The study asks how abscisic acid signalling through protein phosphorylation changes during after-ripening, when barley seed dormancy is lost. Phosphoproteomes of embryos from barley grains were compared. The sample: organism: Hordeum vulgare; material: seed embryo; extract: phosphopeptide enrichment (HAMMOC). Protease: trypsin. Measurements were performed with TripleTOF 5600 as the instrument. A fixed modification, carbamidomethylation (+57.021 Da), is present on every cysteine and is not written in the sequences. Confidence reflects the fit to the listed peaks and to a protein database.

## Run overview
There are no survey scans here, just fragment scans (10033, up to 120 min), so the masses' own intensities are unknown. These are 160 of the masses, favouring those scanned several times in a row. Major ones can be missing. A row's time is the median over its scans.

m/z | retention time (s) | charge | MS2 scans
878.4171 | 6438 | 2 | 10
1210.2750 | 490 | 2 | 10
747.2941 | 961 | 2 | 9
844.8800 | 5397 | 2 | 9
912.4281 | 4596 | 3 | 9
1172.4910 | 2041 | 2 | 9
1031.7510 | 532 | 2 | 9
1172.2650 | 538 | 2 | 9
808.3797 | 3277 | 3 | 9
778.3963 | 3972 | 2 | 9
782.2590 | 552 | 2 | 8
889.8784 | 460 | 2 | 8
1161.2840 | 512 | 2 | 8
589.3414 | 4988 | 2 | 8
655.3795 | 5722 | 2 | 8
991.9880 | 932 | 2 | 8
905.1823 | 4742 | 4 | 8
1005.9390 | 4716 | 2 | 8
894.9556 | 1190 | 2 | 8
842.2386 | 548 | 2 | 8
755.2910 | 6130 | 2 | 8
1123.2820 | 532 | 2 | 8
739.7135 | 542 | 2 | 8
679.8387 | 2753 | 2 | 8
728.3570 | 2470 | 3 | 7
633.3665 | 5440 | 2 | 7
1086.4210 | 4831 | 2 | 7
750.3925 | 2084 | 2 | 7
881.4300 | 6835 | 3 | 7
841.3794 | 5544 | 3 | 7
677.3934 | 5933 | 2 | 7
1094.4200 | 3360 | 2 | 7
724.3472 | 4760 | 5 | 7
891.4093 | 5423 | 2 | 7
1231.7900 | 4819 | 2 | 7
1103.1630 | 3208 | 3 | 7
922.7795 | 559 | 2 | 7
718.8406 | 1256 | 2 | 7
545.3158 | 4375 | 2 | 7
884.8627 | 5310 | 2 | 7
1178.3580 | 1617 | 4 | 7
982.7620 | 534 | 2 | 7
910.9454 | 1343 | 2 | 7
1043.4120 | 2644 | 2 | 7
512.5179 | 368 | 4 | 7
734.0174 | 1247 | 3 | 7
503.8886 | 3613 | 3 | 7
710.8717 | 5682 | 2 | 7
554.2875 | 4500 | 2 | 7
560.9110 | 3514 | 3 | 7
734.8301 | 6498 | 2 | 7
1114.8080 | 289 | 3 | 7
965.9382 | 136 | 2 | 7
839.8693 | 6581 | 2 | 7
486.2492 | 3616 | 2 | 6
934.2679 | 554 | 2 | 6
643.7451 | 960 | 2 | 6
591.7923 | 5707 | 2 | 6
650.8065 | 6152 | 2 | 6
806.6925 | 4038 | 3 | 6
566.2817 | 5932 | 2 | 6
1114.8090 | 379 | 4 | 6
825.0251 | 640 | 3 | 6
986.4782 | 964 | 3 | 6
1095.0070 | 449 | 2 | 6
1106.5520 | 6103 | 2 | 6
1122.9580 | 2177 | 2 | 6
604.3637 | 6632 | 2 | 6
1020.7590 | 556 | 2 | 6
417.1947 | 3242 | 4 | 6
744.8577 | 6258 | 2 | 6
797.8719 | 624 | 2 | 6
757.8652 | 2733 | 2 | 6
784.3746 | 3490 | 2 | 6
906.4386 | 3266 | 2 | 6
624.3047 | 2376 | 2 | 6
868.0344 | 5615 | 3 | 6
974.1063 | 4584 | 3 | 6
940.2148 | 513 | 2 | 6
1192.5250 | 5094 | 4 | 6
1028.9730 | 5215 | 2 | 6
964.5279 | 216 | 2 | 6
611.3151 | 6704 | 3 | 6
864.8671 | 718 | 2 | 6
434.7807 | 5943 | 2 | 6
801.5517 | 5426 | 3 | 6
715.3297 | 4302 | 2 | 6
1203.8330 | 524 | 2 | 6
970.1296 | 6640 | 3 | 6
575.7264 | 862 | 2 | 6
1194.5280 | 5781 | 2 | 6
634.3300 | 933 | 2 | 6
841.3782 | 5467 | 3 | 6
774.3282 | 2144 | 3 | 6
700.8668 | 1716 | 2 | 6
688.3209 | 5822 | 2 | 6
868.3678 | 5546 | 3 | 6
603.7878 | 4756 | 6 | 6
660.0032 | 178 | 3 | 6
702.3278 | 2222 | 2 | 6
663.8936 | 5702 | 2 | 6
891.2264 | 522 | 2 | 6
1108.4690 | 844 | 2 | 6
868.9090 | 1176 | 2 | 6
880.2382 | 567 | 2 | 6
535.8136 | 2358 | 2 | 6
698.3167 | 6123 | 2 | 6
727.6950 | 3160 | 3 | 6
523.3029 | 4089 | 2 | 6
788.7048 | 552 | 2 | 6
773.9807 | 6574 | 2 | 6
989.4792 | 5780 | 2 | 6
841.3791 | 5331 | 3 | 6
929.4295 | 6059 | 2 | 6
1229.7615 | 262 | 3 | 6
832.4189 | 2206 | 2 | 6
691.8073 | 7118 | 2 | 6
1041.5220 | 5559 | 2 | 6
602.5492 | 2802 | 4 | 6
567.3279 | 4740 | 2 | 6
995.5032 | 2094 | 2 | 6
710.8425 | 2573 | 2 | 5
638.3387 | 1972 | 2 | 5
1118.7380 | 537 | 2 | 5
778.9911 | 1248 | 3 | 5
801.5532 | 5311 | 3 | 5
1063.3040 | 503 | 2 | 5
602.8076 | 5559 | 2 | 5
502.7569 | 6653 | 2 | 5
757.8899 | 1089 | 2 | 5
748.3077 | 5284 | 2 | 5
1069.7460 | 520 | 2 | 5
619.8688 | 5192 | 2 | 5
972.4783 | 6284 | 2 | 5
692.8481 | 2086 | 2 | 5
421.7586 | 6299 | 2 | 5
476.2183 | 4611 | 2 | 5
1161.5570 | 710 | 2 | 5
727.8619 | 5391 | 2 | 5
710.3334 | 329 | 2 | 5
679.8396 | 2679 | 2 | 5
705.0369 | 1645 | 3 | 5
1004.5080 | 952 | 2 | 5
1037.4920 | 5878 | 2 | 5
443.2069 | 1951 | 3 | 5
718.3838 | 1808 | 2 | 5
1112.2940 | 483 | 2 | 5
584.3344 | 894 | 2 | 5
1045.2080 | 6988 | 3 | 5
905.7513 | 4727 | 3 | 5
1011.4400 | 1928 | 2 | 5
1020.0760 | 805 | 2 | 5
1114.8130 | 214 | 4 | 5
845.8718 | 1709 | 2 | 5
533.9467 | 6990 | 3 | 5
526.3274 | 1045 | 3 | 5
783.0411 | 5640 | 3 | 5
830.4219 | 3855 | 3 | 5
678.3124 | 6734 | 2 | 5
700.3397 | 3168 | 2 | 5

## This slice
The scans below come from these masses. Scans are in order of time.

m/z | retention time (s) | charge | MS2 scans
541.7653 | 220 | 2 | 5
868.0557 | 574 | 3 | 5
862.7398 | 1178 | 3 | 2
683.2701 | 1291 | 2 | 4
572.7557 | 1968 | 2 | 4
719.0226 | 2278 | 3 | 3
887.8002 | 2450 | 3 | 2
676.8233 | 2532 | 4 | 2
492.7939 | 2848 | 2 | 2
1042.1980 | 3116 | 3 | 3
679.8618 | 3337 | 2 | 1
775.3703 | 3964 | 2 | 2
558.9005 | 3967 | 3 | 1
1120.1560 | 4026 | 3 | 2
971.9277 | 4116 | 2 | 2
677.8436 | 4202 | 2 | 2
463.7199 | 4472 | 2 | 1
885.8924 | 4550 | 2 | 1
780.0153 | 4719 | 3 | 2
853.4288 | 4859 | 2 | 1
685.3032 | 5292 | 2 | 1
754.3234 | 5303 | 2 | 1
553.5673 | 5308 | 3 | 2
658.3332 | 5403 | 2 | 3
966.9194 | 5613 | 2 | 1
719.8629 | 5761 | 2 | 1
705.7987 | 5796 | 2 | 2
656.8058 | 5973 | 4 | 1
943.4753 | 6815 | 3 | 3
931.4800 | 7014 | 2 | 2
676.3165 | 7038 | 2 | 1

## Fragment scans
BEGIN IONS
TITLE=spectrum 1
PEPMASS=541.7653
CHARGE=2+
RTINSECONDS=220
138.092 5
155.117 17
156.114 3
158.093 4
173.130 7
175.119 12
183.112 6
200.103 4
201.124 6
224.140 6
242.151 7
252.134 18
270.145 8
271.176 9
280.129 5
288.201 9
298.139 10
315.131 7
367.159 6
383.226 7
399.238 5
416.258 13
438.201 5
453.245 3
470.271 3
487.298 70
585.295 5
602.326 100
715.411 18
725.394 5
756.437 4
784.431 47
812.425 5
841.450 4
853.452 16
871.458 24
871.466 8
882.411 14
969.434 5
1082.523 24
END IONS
Fragment ions: y1-NH3 (158.093), a2 (173.130), y1 (175.119), b2-H2O (183.112), internal-AQ (200.103), b2 (201.124), internal-QL (242.151), b3-H3PO4 (270.145), y2-NH3 (271.176), y2 (288.201), internal-DAQ (315.131), b4-H3PO4 (383.226), y3-NH3 (399.238), y3 (416.258), y4-NH3 (470.271), y4 (487.298), y5-NH3 (585.295), y5 (602.326), y6 (715.411), y7-H3PO4 (784.431), y8-H3PO4 (871.466), y7 (882.411), y8 (969.434), p (1082.523)
Likeliest peptide: LSS[Phospho]IDAQLR (very high)

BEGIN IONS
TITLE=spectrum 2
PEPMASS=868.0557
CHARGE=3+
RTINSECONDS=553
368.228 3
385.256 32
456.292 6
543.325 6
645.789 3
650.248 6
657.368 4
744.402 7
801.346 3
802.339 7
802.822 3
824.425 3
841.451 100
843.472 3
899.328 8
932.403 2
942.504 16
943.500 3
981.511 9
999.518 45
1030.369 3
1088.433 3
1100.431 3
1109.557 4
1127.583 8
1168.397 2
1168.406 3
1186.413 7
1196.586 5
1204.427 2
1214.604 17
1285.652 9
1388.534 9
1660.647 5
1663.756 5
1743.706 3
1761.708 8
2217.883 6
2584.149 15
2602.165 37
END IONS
Fragment ions: y3-NH3 (368.228), y3 (385.256), y4 (456.292), y5 (543.325), b13-H3PO4^2 (645.789), b12-H2O^2 (650.248), y6 (657.368), y7 (744.402), b8-H3PO4 (801.346), b15^2 (802.339), y8-NH3 (824.425), y8 (841.451), b8 (899.328), b9-H3PO4 (932.403), y9 (942.504), y9 iso1 (943.500), y10-H2O (981.511), y10 (999.518), b9 (1030.369), y11-H2O (1109.557), y11 (1127.583), b11-H2O (1186.413), y12-H2O (1196.586), b11 (1204.427), y12 (1214.604), y13 (1285.652), b13 (1388.534), b16 (1660.647), b17-H3PO4 (1663.756), b17-H2O (1743.706), b17 (1761.708), b22 (2217.883), p (2602.165)
Likeliest peptide: RNASTS[Phospho]SDMSSLASQGTPSNSAPLR (very low); else RNAS[Phospho]TSSDMSSLASQGTPSNSAPLR (very low); else RNASTSS[Phospho]DMSSLASQGTPSNSAPLR (very low); else RNAST[Phospho]SSDMSSLASQGTPSNSAPLR (very low)

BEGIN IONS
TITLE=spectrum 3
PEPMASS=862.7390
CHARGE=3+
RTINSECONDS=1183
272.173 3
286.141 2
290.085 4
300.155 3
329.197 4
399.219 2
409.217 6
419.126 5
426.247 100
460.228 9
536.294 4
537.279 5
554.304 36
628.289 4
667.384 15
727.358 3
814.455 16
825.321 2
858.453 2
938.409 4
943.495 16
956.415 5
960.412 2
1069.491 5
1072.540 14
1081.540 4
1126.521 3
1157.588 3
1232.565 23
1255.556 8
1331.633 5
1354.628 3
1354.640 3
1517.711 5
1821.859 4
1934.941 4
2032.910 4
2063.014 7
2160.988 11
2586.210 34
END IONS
Fragment ions: y2 (272.173), internal-PST (286.141), internal-LGE (300.155), y3 (329.197), y7-NH3^2 (399.219), y4-NH3 (409.217), y4 (426.247), b4-H3PO4 (460.228), y5-NH3 (537.279), y5 (554.304), b11^2 (628.289), y6 (667.384), y7 (814.455), b7-H2O (825.321), b8-H3PO4 (858.453), b8-H2O (938.409), y8 (943.495), b8 (956.415), b16^2 (960.412), b9 (1069.491), y9 (1072.540), b10 (1126.521), b11-H3PO4 (1157.588), y10 (1232.565), b11 (1255.556), y11 (1331.633), b12 (1354.640), y13 (1517.711), b16-H3PO4 (1821.859), b17-H3PO4 (1934.941), b17 (2032.910), b18-H3PO4 (2063.014), b18 (2160.988), p (2586.210)
Likeliest peptide: YRS[Phospho]APSTLLGEVCEEFLQPGPR (high); else YRSAPS[Phospho]TLLGEVCEEFLQPGPR (very low)

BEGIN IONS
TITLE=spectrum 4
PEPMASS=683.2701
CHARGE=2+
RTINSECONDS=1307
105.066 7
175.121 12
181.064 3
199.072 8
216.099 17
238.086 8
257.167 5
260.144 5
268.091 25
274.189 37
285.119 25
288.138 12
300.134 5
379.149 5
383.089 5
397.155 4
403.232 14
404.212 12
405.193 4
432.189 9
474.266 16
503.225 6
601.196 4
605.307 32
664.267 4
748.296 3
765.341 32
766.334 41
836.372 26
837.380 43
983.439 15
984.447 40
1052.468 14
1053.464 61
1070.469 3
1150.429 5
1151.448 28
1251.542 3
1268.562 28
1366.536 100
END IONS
Fragment ions: y1 (175.121), b2-NH3 (199.072), b2 (216.099), y2 (274.189), b3-H3PO4 (285.119), b3 (383.089), y3 (403.232), b4-H3PO4 (432.189), y4 (474.266), b5-H3PO4 (503.225), b5 (601.196), y5 (605.307), y6 (765.341), y7 (836.372), y8 (983.439), y9-H3PO4 (1052.468), y9 (1150.429)
Likeliest peptide: SQS[Phospho]FACMAEVR (very high)

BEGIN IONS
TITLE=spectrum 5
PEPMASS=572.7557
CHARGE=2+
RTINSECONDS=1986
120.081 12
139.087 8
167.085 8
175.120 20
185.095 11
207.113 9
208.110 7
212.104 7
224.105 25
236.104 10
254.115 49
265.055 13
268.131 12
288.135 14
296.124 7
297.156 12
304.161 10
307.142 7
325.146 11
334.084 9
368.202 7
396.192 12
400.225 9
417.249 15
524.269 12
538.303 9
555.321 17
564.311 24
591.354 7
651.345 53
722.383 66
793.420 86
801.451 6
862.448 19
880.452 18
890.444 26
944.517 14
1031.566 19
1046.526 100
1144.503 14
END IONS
Fragment ions: imm. F (120.081), y1 (175.120), b3-H3PO4 (254.115), b2 (265.055), y2 (304.161), y3 (417.249), y4 (564.311), y5 (651.345), y6 (722.383), y7 (793.420), y8-H2O (862.448), y8 (880.452), p (1144.503)
Likeliest peptide: S[Phospho]PSAASFLER (very high)

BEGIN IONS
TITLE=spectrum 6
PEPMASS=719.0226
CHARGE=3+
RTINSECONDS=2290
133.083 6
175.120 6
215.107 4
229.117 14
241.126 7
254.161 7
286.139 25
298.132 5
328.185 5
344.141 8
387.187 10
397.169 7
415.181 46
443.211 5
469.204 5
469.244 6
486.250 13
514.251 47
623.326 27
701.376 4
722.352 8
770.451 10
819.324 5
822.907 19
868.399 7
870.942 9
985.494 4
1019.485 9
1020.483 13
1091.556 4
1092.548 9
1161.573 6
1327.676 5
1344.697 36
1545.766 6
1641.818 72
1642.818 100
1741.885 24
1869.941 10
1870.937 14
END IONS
Fragment ions: y1 (175.120), internal-VE (229.117), internal-PR (254.161), b3 (286.139), internal-VEV (328.185), a4 (387.187), b4-H2O (397.169), b4 (415.181), internal-DVEV (443.211), internal-PGQAD (469.204), b5 (514.251), y4 (623.326), y15^2 (870.942), b11 (1161.573), y11-NH3 (1327.676), y11 (1344.697), y14 (1641.818), y14 iso1 (1642.818), y16 (1869.941), y16 iso1 (1870.937)
Likeliest peptide: ADVEVPAEPRPGQADYWVR (high)

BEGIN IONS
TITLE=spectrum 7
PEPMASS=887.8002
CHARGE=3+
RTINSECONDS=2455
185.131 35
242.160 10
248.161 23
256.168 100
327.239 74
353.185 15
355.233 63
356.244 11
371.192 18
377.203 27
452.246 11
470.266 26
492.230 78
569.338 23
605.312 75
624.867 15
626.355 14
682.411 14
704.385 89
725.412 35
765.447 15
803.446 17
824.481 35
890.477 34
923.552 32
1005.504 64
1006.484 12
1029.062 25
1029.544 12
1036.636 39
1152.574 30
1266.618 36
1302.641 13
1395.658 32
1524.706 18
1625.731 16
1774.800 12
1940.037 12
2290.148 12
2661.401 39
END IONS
Fragment ions: b2 (185.131), y2 (248.161), b3 (256.168), a4 (327.239), b4 (355.233), internal-VPSS (371.192), y3 (377.203), y4 (492.230), y5 (605.312), b7 (626.355), y6 (704.385), b8 (725.412), y7 (803.446), b9 (824.481), y8 (890.477), b10 (923.552), y9 (1005.504), b11 (1036.636), y10 (1152.574), y11 (1266.618), y12 (1395.658), y13 (1524.706), y14 (1625.731), y21-NH3 (2290.148)
Likeliest peptide: IAAVPSSVVVLTEENFDSVVLDETK (very high)

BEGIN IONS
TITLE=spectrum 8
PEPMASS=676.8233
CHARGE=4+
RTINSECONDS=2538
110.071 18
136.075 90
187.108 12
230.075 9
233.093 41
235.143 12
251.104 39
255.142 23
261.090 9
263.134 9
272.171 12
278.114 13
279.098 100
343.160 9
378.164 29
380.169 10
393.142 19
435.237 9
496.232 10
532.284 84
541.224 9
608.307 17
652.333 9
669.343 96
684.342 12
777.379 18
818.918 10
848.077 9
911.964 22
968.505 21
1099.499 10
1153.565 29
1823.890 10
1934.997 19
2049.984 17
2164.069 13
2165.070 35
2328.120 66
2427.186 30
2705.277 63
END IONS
Fragment ions: imm. H (110.071), imm. Y (136.075), internal-ND (230.075), a2 (251.104), y2-NH3 (255.142), b2-H2O (261.090), y2 (272.171), internal-YN (278.114), b2 (279.098), internal-NDL (343.160), b3 (378.164), internal-YND (393.142), y3 (435.237), y4 (532.284), b4 (541.224), y5-NH3 (652.333), y5 (669.343), y10 (1099.499), y18 (1934.997), y19 (2049.984), y20 (2164.069)
Likeliest peptide: YDVYNDLGEGRPILGGNSDHPYPR (high)

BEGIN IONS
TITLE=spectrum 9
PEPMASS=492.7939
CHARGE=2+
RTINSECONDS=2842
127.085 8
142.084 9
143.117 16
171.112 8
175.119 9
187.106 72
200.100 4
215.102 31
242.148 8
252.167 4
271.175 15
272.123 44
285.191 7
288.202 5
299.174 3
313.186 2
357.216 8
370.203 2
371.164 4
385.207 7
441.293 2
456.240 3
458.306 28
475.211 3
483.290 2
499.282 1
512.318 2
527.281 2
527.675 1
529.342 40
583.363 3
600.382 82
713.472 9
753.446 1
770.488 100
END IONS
Fragment ions: internal-GL-CO (143.117), internal-GL (171.112), y1 (175.119), a2 (187.106), b2 (215.102), internal-GLA (242.148), y2-NH3 (271.175), b3 (272.123), y2 (288.202), internal-GLAA (313.186), b4 (385.207), b5 (456.240), y4 (458.306), y5-NH3 (512.318), b6 (527.281), y5 (529.342), y6 (600.382), y7 (713.472), y8 (770.488)
Likeliest peptide: DVGLAAGILR (high); else DVGLAAGLLR (very low)

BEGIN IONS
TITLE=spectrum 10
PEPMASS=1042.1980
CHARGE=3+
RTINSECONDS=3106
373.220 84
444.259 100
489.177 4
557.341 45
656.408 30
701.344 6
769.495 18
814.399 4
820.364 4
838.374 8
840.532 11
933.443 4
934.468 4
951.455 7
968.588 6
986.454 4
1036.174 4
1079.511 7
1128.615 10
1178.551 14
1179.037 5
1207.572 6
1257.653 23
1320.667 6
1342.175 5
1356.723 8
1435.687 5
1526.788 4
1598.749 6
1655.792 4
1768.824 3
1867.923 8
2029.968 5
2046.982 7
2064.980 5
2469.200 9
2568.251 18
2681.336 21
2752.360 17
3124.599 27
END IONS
Fragment ions: y3 (373.220), y4 (444.259), internal-ECQA (489.177), y5 (557.341), y6 (656.408), y7 (769.495), b8-H2O (820.364), b8 (838.374), y8 (840.532), b9-H2O (933.443), b9 (951.455), y9 (968.588), b10 (1079.511), y10 (1128.615), b11 (1207.572), y11 (1257.653), b12 (1320.667), y12 (1356.723), b13 (1435.687), b14 (1598.749), b15 (1655.792), b16 (1768.824), b17 (1867.923), b22 (2469.200), b23 (2568.251), b24 (2681.336), b25 (2752.360)
Likeliest peptide: TATFCSGILQQLDYGLVECQALVLAPTR (moderate); else TATFCSGILQQLDYAVVECQALVLAPTR (very low)

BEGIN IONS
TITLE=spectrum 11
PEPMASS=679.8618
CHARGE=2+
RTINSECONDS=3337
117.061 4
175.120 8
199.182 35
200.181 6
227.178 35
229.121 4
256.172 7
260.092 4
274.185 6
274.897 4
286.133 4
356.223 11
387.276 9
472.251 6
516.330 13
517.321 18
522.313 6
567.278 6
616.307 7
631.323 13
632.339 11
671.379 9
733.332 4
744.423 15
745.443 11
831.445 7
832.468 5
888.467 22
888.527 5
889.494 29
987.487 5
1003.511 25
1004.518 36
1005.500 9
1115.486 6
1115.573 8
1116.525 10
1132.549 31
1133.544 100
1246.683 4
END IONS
Fragment ions: y1 (175.120), a2 (199.182), b2 (227.178), y2 (274.185), b3 (356.223), y3 (387.276), y6 (744.423), y7 (831.445), y8 (888.467), y9 (1003.511), y10 (1132.549)
Likeliest peptide: LIEDGSLDELVR (very high)

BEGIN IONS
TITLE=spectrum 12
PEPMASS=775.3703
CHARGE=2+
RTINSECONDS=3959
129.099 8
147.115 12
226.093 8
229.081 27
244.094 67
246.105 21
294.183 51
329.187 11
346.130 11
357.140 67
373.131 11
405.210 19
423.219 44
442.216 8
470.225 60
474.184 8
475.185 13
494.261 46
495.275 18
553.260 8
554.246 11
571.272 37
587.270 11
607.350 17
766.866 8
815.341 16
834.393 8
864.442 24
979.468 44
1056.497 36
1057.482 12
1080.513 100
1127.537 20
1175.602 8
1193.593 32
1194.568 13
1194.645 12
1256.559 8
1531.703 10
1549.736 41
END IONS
Fragment ions: y1 (147.115), b2 (229.081), internal-DQ (244.094), y2 (294.183), b3 (357.140), y3-H2O (405.210), y3 (423.219), b4 (470.225), internal-TDEQ (474.184), y4 (494.261), b5-H2O (553.260), b5-NH3 (554.246), b5 (571.272), y5 (607.350), p-NH3^2 (766.866), b7 (815.341), y7 (864.442), y8 (979.468), b9 (1056.497), y9 (1080.513), b10 (1127.537), y10-H2O (1175.602), y10 (1193.593), b11 (1256.559), p (1549.736)
Likeliest peptide: [Acetyl]-ADQLTDEQIAEFK (very high)

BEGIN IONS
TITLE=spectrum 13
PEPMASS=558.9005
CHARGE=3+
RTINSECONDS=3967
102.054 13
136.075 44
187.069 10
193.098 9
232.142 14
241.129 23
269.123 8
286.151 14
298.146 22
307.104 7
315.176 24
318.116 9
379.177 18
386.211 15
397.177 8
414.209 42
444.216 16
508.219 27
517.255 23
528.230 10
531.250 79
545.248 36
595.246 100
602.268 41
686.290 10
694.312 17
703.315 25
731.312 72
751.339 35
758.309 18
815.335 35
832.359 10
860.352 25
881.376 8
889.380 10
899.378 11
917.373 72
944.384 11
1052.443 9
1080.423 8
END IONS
Fragment ions: imm. E (102.054), imm. Y (136.075), internal-GE (187.069), y2 (232.142), b2-NH3 (269.123), b2 (286.151), y3-CH4SO (315.176), y3 (379.177), a3 (386.211), b3-NH3 (397.177), b3 (414.209), y4-CH4SO (444.216), y4 (508.219), a4 (517.255), b4-NH3 (528.230), y5-CH4SO (531.250), b4 (545.248), y5 (595.246), b5 (602.268), y6-CH4SO (694.312), a6 (703.315), b6 (731.312), y7-CH4SO (751.339), y6 (758.309), y7 (815.335), a7 (832.359), b7 (860.352), a8 (889.380), b8-H2O (899.378), b8 (917.373), y8 (944.384), a9 (1052.443), b9 (1080.423)
Likeliest peptide: REQMGEEGYSEM[Oxidation]GR (very high)

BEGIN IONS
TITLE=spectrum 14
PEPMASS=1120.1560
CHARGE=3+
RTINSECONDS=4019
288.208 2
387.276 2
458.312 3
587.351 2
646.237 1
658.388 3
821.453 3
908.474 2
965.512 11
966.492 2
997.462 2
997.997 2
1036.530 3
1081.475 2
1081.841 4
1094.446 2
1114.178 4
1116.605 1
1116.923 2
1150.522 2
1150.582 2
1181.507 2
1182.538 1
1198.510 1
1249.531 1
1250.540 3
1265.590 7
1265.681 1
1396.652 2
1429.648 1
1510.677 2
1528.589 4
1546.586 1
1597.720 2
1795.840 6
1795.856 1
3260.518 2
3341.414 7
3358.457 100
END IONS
Fragment ions: y2 (288.208), y3 (387.276), y4 (458.312), y5 (587.351), y6 (658.388), y7 (821.453), y8 (908.474), y9 (965.512), y19^2 (997.462), y10 (1036.530), y11 (1150.582), b12-NH3 (1181.507), b12 (1198.510), y12 (1265.590), y13 (1396.652), y14 (1510.677), b15-NH3 (1546.586), y15 (1597.720), y17 (1795.840), p (3358.457)
Likeliest peptide: QGTEADTATHVSS[Phospho]PTPTSNMDNAGSYAEAVLR (high)

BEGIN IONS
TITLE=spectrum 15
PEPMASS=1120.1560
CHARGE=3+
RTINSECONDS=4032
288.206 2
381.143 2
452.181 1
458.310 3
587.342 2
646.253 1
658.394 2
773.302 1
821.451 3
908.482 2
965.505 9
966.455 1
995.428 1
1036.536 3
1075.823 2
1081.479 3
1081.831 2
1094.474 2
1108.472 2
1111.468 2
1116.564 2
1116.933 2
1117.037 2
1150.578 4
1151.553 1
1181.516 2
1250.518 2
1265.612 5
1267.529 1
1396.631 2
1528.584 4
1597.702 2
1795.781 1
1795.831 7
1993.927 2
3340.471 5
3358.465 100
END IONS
Same precursor as scan 14 and at about the same time. The peaks in common include that scan's y8, y9, y10, y11, y12, y13, y15 and y17.
Fragment ions: y2 (288.206), y4 (458.310), y5 (587.342), internal-PTSNMD (646.253), y6 (658.394), b15-H2O^2 (773.302), y7 (821.451), y8 (908.482), y9 (965.505), y10 (1036.536), b11-NH3 (1094.474), y11 (1150.578), b12-NH3 (1181.516), y12 (1265.612), y13 (1396.631), y15 (1597.702), y17 (1795.831), y19 (1993.927), p (3358.465)
Likeliest peptide: QGTEADTATHVSS[Phospho]PTPTSNMDNAGSYAEAVLR (moderate); else QGTEADTATHVSSPT[Phospho]PTSNMDNAGSYAEAVLR (very low); else QGTEADTATHVS[Phospho]SPTPTSNMDNAGSYAEAVLR (very low)

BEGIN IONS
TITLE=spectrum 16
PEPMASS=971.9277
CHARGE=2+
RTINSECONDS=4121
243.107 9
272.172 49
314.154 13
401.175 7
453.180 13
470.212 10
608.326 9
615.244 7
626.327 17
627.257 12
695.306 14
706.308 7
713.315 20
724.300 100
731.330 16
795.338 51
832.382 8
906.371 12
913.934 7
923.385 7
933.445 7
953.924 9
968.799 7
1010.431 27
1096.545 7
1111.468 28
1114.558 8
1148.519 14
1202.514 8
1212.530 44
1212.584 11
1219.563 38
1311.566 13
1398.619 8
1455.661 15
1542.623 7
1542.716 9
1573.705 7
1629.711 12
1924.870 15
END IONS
Fragment ions: b3 (243.107), y2 (272.172), b5 (401.175), y3 (453.180), b8-NH3 (615.244), y6-H3PO4 (626.327), y5 (627.257), b9-H2O (713.315), y6 (724.300), b9 (731.330), y7 (795.338), b10 (832.382), y8-NH3 (906.371), y8 (923.385), b11 (933.445), y9 (1010.431), y10 (1111.468), y11-H3PO4 (1114.558), b13 (1148.519), b14-NH3 (1202.514), y11 (1212.530), b14 (1219.563), y13 (1398.619), y14 (1455.661), b18-H3PO4 (1573.705), y16 (1629.711)
Likeliest peptide: GANASSGSVTTSQAPSST[Phospho]PR (high); else GANASSGSVTTSQAPSS[Phospho]TPR (very low)

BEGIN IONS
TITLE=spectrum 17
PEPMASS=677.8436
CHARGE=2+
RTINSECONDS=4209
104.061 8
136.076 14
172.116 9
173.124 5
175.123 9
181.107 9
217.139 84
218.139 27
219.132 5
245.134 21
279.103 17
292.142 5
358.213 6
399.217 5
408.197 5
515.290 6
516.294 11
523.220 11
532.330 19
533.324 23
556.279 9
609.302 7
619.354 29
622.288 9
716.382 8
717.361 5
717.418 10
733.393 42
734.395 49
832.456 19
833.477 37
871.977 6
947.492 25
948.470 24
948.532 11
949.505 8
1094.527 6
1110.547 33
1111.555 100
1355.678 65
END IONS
Fragment ions: imm. Y (136.076), a2 (217.139), b2 (245.134), internal-PLF (358.213), b3 (408.197), y4-NH3 (515.290), b4 (523.220), y4 (532.330), y5 (619.354), b5 (622.288), y6-NH3 (716.382), y6 (733.393), y7 (832.456), y8 (947.492), y9 (1110.547)
Likeliest peptide: MIYDVNSPLFR (very high)

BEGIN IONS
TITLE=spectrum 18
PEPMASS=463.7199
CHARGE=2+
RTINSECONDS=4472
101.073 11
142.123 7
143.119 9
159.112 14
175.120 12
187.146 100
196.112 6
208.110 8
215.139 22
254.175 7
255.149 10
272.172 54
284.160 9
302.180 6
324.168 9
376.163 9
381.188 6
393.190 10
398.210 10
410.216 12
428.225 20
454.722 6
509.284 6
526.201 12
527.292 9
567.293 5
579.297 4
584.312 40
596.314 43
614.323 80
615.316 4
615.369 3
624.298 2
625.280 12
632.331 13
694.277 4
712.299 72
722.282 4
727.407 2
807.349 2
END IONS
Fragment ions: y1 (175.120), a2 (187.146), b2 (215.139), y2-NH3 (255.149), y2 (272.172), b3-H2O (284.160), y4-H3PO4 (428.225), p-H2O^2 (454.722), y4 (526.201), y5-H3PO4 (527.292), y6-H3PO4 (614.323), y5 (625.280), y6 (712.299), y7-H3PO4 (727.407)
Likeliest peptide: TLSVSS[Phospho]PR (moderate); else TLSVS[Phospho]SPR (very low)

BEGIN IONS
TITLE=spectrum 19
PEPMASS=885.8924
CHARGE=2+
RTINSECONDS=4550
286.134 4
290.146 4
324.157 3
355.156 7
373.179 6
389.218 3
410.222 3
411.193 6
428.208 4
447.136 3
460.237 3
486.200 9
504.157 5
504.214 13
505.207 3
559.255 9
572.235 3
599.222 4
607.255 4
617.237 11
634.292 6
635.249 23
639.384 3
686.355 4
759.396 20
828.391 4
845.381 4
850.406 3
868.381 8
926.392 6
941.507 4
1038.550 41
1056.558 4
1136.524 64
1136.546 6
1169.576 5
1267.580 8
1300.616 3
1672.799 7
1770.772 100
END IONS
Fragment ions: b3 (286.134), y2 (290.146), b4-H2O (355.156), b4 (373.179), y3 (389.218), b5-H2O (486.200), b5 (504.214), a6 (607.255), b6-H2O (617.237), y11^2 (634.292), b6 (635.249), y7 (759.396), y15^2 (828.391), b8 (845.381), y8 (926.392), y9-H3PO4 (941.507), y10-H3PO4 (1038.550), y10 (1136.524), y11-H3PO4 (1169.576), y11 (1267.580), y12-H3PO4 (1300.616), p (1770.772)
Likeliest peptide: DLGSMMPLS[Phospho]PTTAVDR (very high)

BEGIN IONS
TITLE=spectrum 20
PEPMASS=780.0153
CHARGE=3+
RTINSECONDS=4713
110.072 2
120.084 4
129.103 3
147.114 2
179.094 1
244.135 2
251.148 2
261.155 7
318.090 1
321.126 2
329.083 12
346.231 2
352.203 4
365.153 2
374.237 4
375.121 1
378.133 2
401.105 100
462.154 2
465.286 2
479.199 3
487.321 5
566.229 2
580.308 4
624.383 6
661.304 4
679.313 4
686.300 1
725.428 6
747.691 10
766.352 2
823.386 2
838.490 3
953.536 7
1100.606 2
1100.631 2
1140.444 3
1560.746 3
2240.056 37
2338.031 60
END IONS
Fragment ions: imm. H (110.072), imm. F (120.084), y1-H2O (129.103), y1 (147.114), y2 (261.155), b4-H3PO4 (365.153), y3 (374.237), b5-H3PO4 (479.199), y4 (487.321), b6-H3PO4 (566.229), y5 (624.383), b7-H3PO4 (679.313), y6 (725.428), b8-H3PO4 (766.352), y8 (953.536), y9 (1100.606), b12-H3PO4 (1140.444), p (2338.031)
Likeliest peptide: SAS[Phospho]HNSLSGSDDFDLTHLLNK (low); else S[Phospho]ASHNSLSGSDDFDLTHLLNK (low); else SASHNS[Phospho]LSGSDDFDLTHLLNK (very low)

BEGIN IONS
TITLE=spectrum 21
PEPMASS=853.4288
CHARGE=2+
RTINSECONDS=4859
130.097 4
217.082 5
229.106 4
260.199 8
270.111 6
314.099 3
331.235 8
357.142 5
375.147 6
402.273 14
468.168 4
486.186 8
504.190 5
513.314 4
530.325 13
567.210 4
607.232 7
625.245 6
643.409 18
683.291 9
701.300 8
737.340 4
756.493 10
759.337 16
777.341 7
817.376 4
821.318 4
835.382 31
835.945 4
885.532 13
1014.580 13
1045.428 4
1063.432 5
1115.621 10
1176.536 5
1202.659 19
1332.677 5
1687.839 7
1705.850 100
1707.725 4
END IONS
Fragment ions: internal-TD (217.082), y2 (260.199), b3-H2O (270.111), y3 (331.235), b4-H2O (357.142), b4 (375.147), y4 (402.273), b5-H2O (486.186), b5 (504.190), y5 (530.325), y6 (643.409), y7 (756.493), b8 (821.318), y8 (885.532), y9 (1014.580), b10-H2O (1045.428), b10 (1063.432), y10 (1115.621), b11 (1176.536), y11 (1202.659)
Likeliest peptide: ATDSESTEEILQAALK (very high)

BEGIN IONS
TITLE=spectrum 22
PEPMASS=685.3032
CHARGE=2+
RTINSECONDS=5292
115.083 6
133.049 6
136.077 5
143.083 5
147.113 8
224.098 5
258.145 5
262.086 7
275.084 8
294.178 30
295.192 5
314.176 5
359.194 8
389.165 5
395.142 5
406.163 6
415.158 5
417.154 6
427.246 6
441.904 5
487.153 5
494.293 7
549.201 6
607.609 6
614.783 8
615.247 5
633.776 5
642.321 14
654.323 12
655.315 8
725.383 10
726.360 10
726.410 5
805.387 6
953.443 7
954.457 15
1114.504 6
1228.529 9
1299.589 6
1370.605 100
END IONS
Fragment ions: b2 (143.083), y1 (147.113), y2 (294.178), b5 (417.154), y4 (494.293), y5 (654.323), y8 (953.443)
Likeliest peptide: AAGGCNNACTVFK (very high)

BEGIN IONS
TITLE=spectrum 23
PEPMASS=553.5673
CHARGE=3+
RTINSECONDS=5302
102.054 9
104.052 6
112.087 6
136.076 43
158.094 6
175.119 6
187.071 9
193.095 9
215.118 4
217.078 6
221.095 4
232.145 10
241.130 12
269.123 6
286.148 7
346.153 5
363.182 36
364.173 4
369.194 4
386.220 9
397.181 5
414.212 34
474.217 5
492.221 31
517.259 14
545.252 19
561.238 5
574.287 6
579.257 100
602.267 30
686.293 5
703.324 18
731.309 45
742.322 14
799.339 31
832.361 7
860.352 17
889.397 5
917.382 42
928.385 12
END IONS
Relative to scan 13, this peptide measures about 16.00 Da lighter. Shared peaks include scan 13's b2, b3, b4, b5, b6, b7, b8 and y2. Moved by the same mass: scan 13's y3 to 363.182, y4 to 492.221, y5 to 579.257, y6 to 742.322, y7 to 799.339.
Fragment ions: imm. E (102.054), imm. M (104.052), imm. R-NH3 (112.087), imm. Y (136.076), y1-NH3 (158.094), y1 (175.119), internal-GE (187.071), y2-NH3 (215.118), y2 (232.145), b2-NH3 (269.123), b2 (286.148), y3-NH3 (346.153), y3 (363.182), a3 (386.220), b3-NH3 (397.181), b3 (414.212), y4-H2O (474.217), y4 (492.221), a4 (517.259), b4 (545.252), y5-H2O (561.238), y5 (579.257), b5 (602.267), a6 (703.324), b6 (731.309), y6 (742.322), y7 (799.339), a7 (832.361), b7 (860.352), b8 (917.382), y8 (928.385)
Likeliest peptide: REQMGEEGYSEMGR (very high)

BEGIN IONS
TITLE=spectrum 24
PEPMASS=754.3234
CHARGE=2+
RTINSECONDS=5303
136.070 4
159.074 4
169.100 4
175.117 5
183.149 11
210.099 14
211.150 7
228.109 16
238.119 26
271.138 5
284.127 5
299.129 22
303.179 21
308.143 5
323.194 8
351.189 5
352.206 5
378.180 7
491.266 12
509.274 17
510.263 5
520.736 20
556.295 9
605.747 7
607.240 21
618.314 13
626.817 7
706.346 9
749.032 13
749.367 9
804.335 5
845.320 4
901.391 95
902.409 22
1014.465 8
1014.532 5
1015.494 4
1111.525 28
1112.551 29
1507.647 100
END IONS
Fragment ions: b2 (159.074), y1 (175.117), b4-H3PO4 (299.129), y2 (303.179), b6-H3PO4 (509.274), b6 (607.240), y7 (804.335), y8 (901.391), y9 (1014.465), y10 (1111.525)
Likeliest peptide: ASS[Phospho]APIPADEADQR (moderate); else AS[Phospho]SAPIPADEADQR (very low)

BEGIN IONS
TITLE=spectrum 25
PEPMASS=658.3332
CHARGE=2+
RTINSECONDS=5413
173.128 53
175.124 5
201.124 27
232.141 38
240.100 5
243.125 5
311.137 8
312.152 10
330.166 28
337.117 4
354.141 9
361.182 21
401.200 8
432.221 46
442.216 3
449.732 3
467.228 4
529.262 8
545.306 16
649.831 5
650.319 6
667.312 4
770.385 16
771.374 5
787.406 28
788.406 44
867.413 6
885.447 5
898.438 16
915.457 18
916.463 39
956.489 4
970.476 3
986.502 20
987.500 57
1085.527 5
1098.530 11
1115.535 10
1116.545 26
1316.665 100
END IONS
Fragment ions: a2 (173.128), b2 (201.124), y2 (232.141), b3-H2O (312.152), b3 (330.166), y3 (361.182), b4 (401.200), y4 (432.221), b5 (529.262), y5 (545.306), p-NH3^2 (649.831), y7-NH3 (770.385), b7 (771.374), y7 (787.406), b8-NH3 (867.413), y8-NH3 (898.438), y8 (915.457), y9 (986.502), y10-NH3 (1098.530), y10 (1115.535)
Likeliest peptide: SLEAQQNLAEGR (very high)

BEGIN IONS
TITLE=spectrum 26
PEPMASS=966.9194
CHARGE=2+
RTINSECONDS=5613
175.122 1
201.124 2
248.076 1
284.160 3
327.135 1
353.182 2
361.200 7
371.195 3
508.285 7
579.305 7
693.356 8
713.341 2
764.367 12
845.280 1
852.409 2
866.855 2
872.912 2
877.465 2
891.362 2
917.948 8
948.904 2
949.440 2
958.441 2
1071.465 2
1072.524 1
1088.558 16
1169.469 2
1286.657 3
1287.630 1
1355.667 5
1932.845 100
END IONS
Fragment ions: y1 (175.122), b2 (201.124), b3-H2O (284.160), y2 (361.200), b4-H3PO4 (371.195), y4 (579.305), y5 (693.356), b7 (845.280), y14^2 (866.855), y7 (877.465), p-H3PO4^2 (917.948), b10-H3PO4 (1071.465), y9 (1088.558), b10 (1169.469), y11-H2O (1286.657), y11-NH3 (1287.630), p (1932.845)
Likeliest peptide: LSTS[Phospho]CSEPNIANAFWR (very low); else LSTSCS[Phospho]EPNIANAFWR (very low); else LST[Phospho]SCSEPNIANAFWR (very low)

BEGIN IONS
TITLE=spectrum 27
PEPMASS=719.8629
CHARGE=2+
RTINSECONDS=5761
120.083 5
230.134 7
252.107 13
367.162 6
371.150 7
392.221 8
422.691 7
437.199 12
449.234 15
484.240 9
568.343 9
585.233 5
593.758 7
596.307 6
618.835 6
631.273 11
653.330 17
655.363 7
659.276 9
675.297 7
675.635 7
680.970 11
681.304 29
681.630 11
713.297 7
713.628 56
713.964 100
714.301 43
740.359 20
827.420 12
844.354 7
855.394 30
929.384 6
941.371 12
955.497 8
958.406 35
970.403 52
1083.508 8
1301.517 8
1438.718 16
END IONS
Fragment ions: b4 (371.150), b5 (484.240), y5 (568.343), y12^2 (618.835), y8 (827.420), y9 (955.497), p (1438.718)
Likeliest peptide: SDPALQGDSPPQVK (high)

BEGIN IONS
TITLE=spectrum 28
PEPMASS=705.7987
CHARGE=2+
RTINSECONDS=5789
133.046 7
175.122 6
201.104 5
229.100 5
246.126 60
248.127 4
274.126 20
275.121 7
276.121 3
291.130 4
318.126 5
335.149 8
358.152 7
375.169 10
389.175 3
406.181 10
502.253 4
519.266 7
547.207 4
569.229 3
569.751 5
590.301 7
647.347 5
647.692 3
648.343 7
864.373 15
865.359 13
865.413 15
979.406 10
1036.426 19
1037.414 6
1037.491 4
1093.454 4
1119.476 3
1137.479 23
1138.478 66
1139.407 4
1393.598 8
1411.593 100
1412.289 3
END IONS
Fragment ions: a1 (133.046), y1 (175.122), a2 (246.126), b2 (274.126), y2-NH3 (318.126), y2 (335.149), b3 (375.169), y3 (406.181), y4-NH3 (502.253), y4 (519.266), b5 (547.207), y5 (590.301), y8 (864.373), y9 (979.406), y10 (1036.426), y11-H2O (1119.476), y11 (1137.479)
Likeliest peptide: CITGDCGGALACR (very high)

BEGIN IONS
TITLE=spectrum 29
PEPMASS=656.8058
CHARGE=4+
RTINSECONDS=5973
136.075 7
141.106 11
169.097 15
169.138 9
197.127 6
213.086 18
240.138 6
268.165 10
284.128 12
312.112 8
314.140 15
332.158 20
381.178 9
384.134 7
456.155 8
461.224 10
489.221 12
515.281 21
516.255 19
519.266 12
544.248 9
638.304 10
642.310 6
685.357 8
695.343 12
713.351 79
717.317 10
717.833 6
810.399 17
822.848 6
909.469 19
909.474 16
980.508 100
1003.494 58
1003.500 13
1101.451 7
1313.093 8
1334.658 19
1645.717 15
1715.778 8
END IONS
Fragment ions: imm. Y (136.075), internal-AP (169.097), internal-PV (197.127), internal-PD (213.086), internal-APV (268.165), b3-H2O (314.140), internal-PAY (332.158), internal-APDP (381.178), y5 (515.281), b7 (642.310), a8 (685.357), b8-H2O (695.343), b8 (713.351), b9 (810.399), y16^2 (822.848), b10 (909.469), b11 (980.508), y11-H3PO4 (1003.494), y14-H3PO4 (1334.658)
Likeliest peptide: GHHGPVGAPVAPDPAYPAS[Phospho]GGHPAAEK (high)

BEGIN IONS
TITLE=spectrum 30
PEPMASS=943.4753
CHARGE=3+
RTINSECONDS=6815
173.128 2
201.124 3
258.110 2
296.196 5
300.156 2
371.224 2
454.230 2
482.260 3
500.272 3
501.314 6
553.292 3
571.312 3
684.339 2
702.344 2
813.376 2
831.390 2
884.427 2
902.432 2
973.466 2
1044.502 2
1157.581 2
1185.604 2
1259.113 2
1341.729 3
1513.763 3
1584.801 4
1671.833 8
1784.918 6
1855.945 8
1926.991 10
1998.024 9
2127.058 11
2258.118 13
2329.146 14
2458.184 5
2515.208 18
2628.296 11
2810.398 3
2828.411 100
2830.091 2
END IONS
Fragment ions: a2 (173.128), b2 (201.124), internal-GEA (258.110), b3-H2O (296.196), internal-IGE (300.156), b4 (371.224), b5-H2O (482.260), b5 (500.272), y5 (501.314), b6-H2O (553.292), b6 (571.312), b7-H2O (684.339), b7 (702.344), b8-H2O (813.376), b8 (831.390), b9-H2O (884.427), b9 (902.432), b10 (973.466), b11 (1044.502), b12 (1157.581), y11 (1185.604), y12 (1341.729), y14 (1513.763), y15 (1584.801), y16 (1671.833), y17 (1784.918), y18 (1855.945), y19 (1926.991), y20 (1998.024), y21 (2127.058), y22 (2258.118), y23 (2329.146), y24 (2458.184), y25 (2515.208), y26 (2628.296), p (2828.411)
Likeliest peptide: VTIGEAMEAAALSAGDRPLEETDAAAIR (very high)

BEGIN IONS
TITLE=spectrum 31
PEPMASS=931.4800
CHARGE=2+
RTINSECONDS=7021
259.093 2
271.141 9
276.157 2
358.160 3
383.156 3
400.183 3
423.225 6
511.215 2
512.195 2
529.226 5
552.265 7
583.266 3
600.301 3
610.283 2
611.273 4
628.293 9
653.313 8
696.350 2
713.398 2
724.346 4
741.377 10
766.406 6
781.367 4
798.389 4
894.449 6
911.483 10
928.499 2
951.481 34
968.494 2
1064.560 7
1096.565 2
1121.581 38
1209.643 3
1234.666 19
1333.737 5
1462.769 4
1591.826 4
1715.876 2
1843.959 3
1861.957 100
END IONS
Fragment ions: internal-EE (259.093), b3 (271.141), y2 (276.157), internal-VEE (358.160), b4-NH3 (383.156), b4 (400.183), y3 (423.225), b5-H2O (511.215), b5-NH3 (512.195), b5 (529.226), y4 (552.265), a6 (600.301), b6-H2O (610.283), b6-NH3 (611.273), b6 (628.293), y5 (653.313), b7-NH3 (724.346), b7 (741.377), y6 (766.406), b8-NH3 (781.367), b8 (798.389), y7 (894.449), b9 (911.483), y8 (951.481), b10 (968.494), y9 (1064.560), b11 (1096.565), y10 (1121.581), b12 (1209.643), y11 (1234.666), y12 (1333.737), y13 (1462.769), y14 (1591.826), b16 (1715.876), p (1861.957)
Likeliest peptide: NGVEEVLGLGQLTEFEK (very high)

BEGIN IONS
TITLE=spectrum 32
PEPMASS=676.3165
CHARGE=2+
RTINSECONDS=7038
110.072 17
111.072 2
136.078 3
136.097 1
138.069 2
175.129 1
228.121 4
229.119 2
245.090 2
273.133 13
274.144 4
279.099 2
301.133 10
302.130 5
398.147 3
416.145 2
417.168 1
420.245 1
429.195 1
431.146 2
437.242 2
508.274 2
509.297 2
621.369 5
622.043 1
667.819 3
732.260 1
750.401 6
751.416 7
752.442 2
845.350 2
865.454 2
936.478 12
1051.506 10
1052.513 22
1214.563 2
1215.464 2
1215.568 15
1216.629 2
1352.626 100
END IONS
Fragment ions: imm. H (110.072), imm. Y (136.078), a2 (273.133), b2 (301.133), b3-H2O (398.147), internal-ADEI (429.195), y3 (437.242), y5 (621.369), y6 (750.401), y7 (865.454), y8 (936.478), y9 (1051.506), y10 (1214.563)
Likeliest peptide: HYDADEIAYVR (very high)

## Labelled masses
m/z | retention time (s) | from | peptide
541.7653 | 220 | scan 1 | LSS[Phospho]IDAQLR
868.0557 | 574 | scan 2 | RNASTS[Phospho]SDMSSLASQGTPSNSAPLR (site uncertain)
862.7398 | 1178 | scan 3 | YRS[Phospho]APSTLLGEVCEEFLQPGPR (site uncertain)
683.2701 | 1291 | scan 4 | SQS[Phospho]FACMAEVR
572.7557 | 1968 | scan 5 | S[Phospho]PSAASFLER
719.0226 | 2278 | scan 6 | ADVEVPAEPRPGQADYWVR
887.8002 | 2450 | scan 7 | IAAVPSSVVVLTEENFDSVVLDETK
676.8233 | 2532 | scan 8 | YDVYNDLGEGRPILGGNSDHPYPR
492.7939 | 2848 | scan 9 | DVGLAAGILR
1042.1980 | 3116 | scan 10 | TATFCSGILQQLDYGLVECQALVLAPTR (uncertain)
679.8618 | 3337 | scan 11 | LIEDGSLDELVR
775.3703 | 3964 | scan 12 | [Acetyl]-ADQLTDEQIAEFK
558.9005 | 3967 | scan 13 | REQMGEEGYSEM[Oxidation]GR
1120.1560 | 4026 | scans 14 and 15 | QGTEADTATHVSS[Phospho]PTPTSNMDNAGSYAEAVLR
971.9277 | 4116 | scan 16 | GANASSGSVTTSQAPSST[Phospho]PR (site uncertain)
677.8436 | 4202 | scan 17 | MIYDVNSPLFR
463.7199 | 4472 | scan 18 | TLSVSS[Phospho]PR (site uncertain)
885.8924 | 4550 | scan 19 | DLGSMMPLS[Phospho]PTTAVDR
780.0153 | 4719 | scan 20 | SAS[Phospho]HNSLSGSDDFDLTHLLNK (site uncertain)
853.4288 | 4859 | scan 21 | ATDSESTEEILQAALK
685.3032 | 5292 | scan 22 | AAGGCNNACTVFK
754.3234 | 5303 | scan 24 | ASS[Phospho]APIPADEADQR (site uncertain)
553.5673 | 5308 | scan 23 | REQMGEEGYSEMGR
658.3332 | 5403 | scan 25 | SLEAQQNLAEGR
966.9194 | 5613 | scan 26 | LSTS[Phospho]CSEPNIANAFWR (site uncertain)
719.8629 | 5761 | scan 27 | SDPALQGDSPPQVK
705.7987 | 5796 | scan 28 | CITGDCGGALACR
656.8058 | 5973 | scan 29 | GHHGPVGAPVAPDPAYPAS[Phospho]GGHPAAEK
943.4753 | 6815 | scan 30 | VTIGEAMEAAALSAGDRPLEETDAAAIR
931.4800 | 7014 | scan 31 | NGVEEVLGLGQLTEFEK
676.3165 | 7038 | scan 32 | HYDADEIAYVR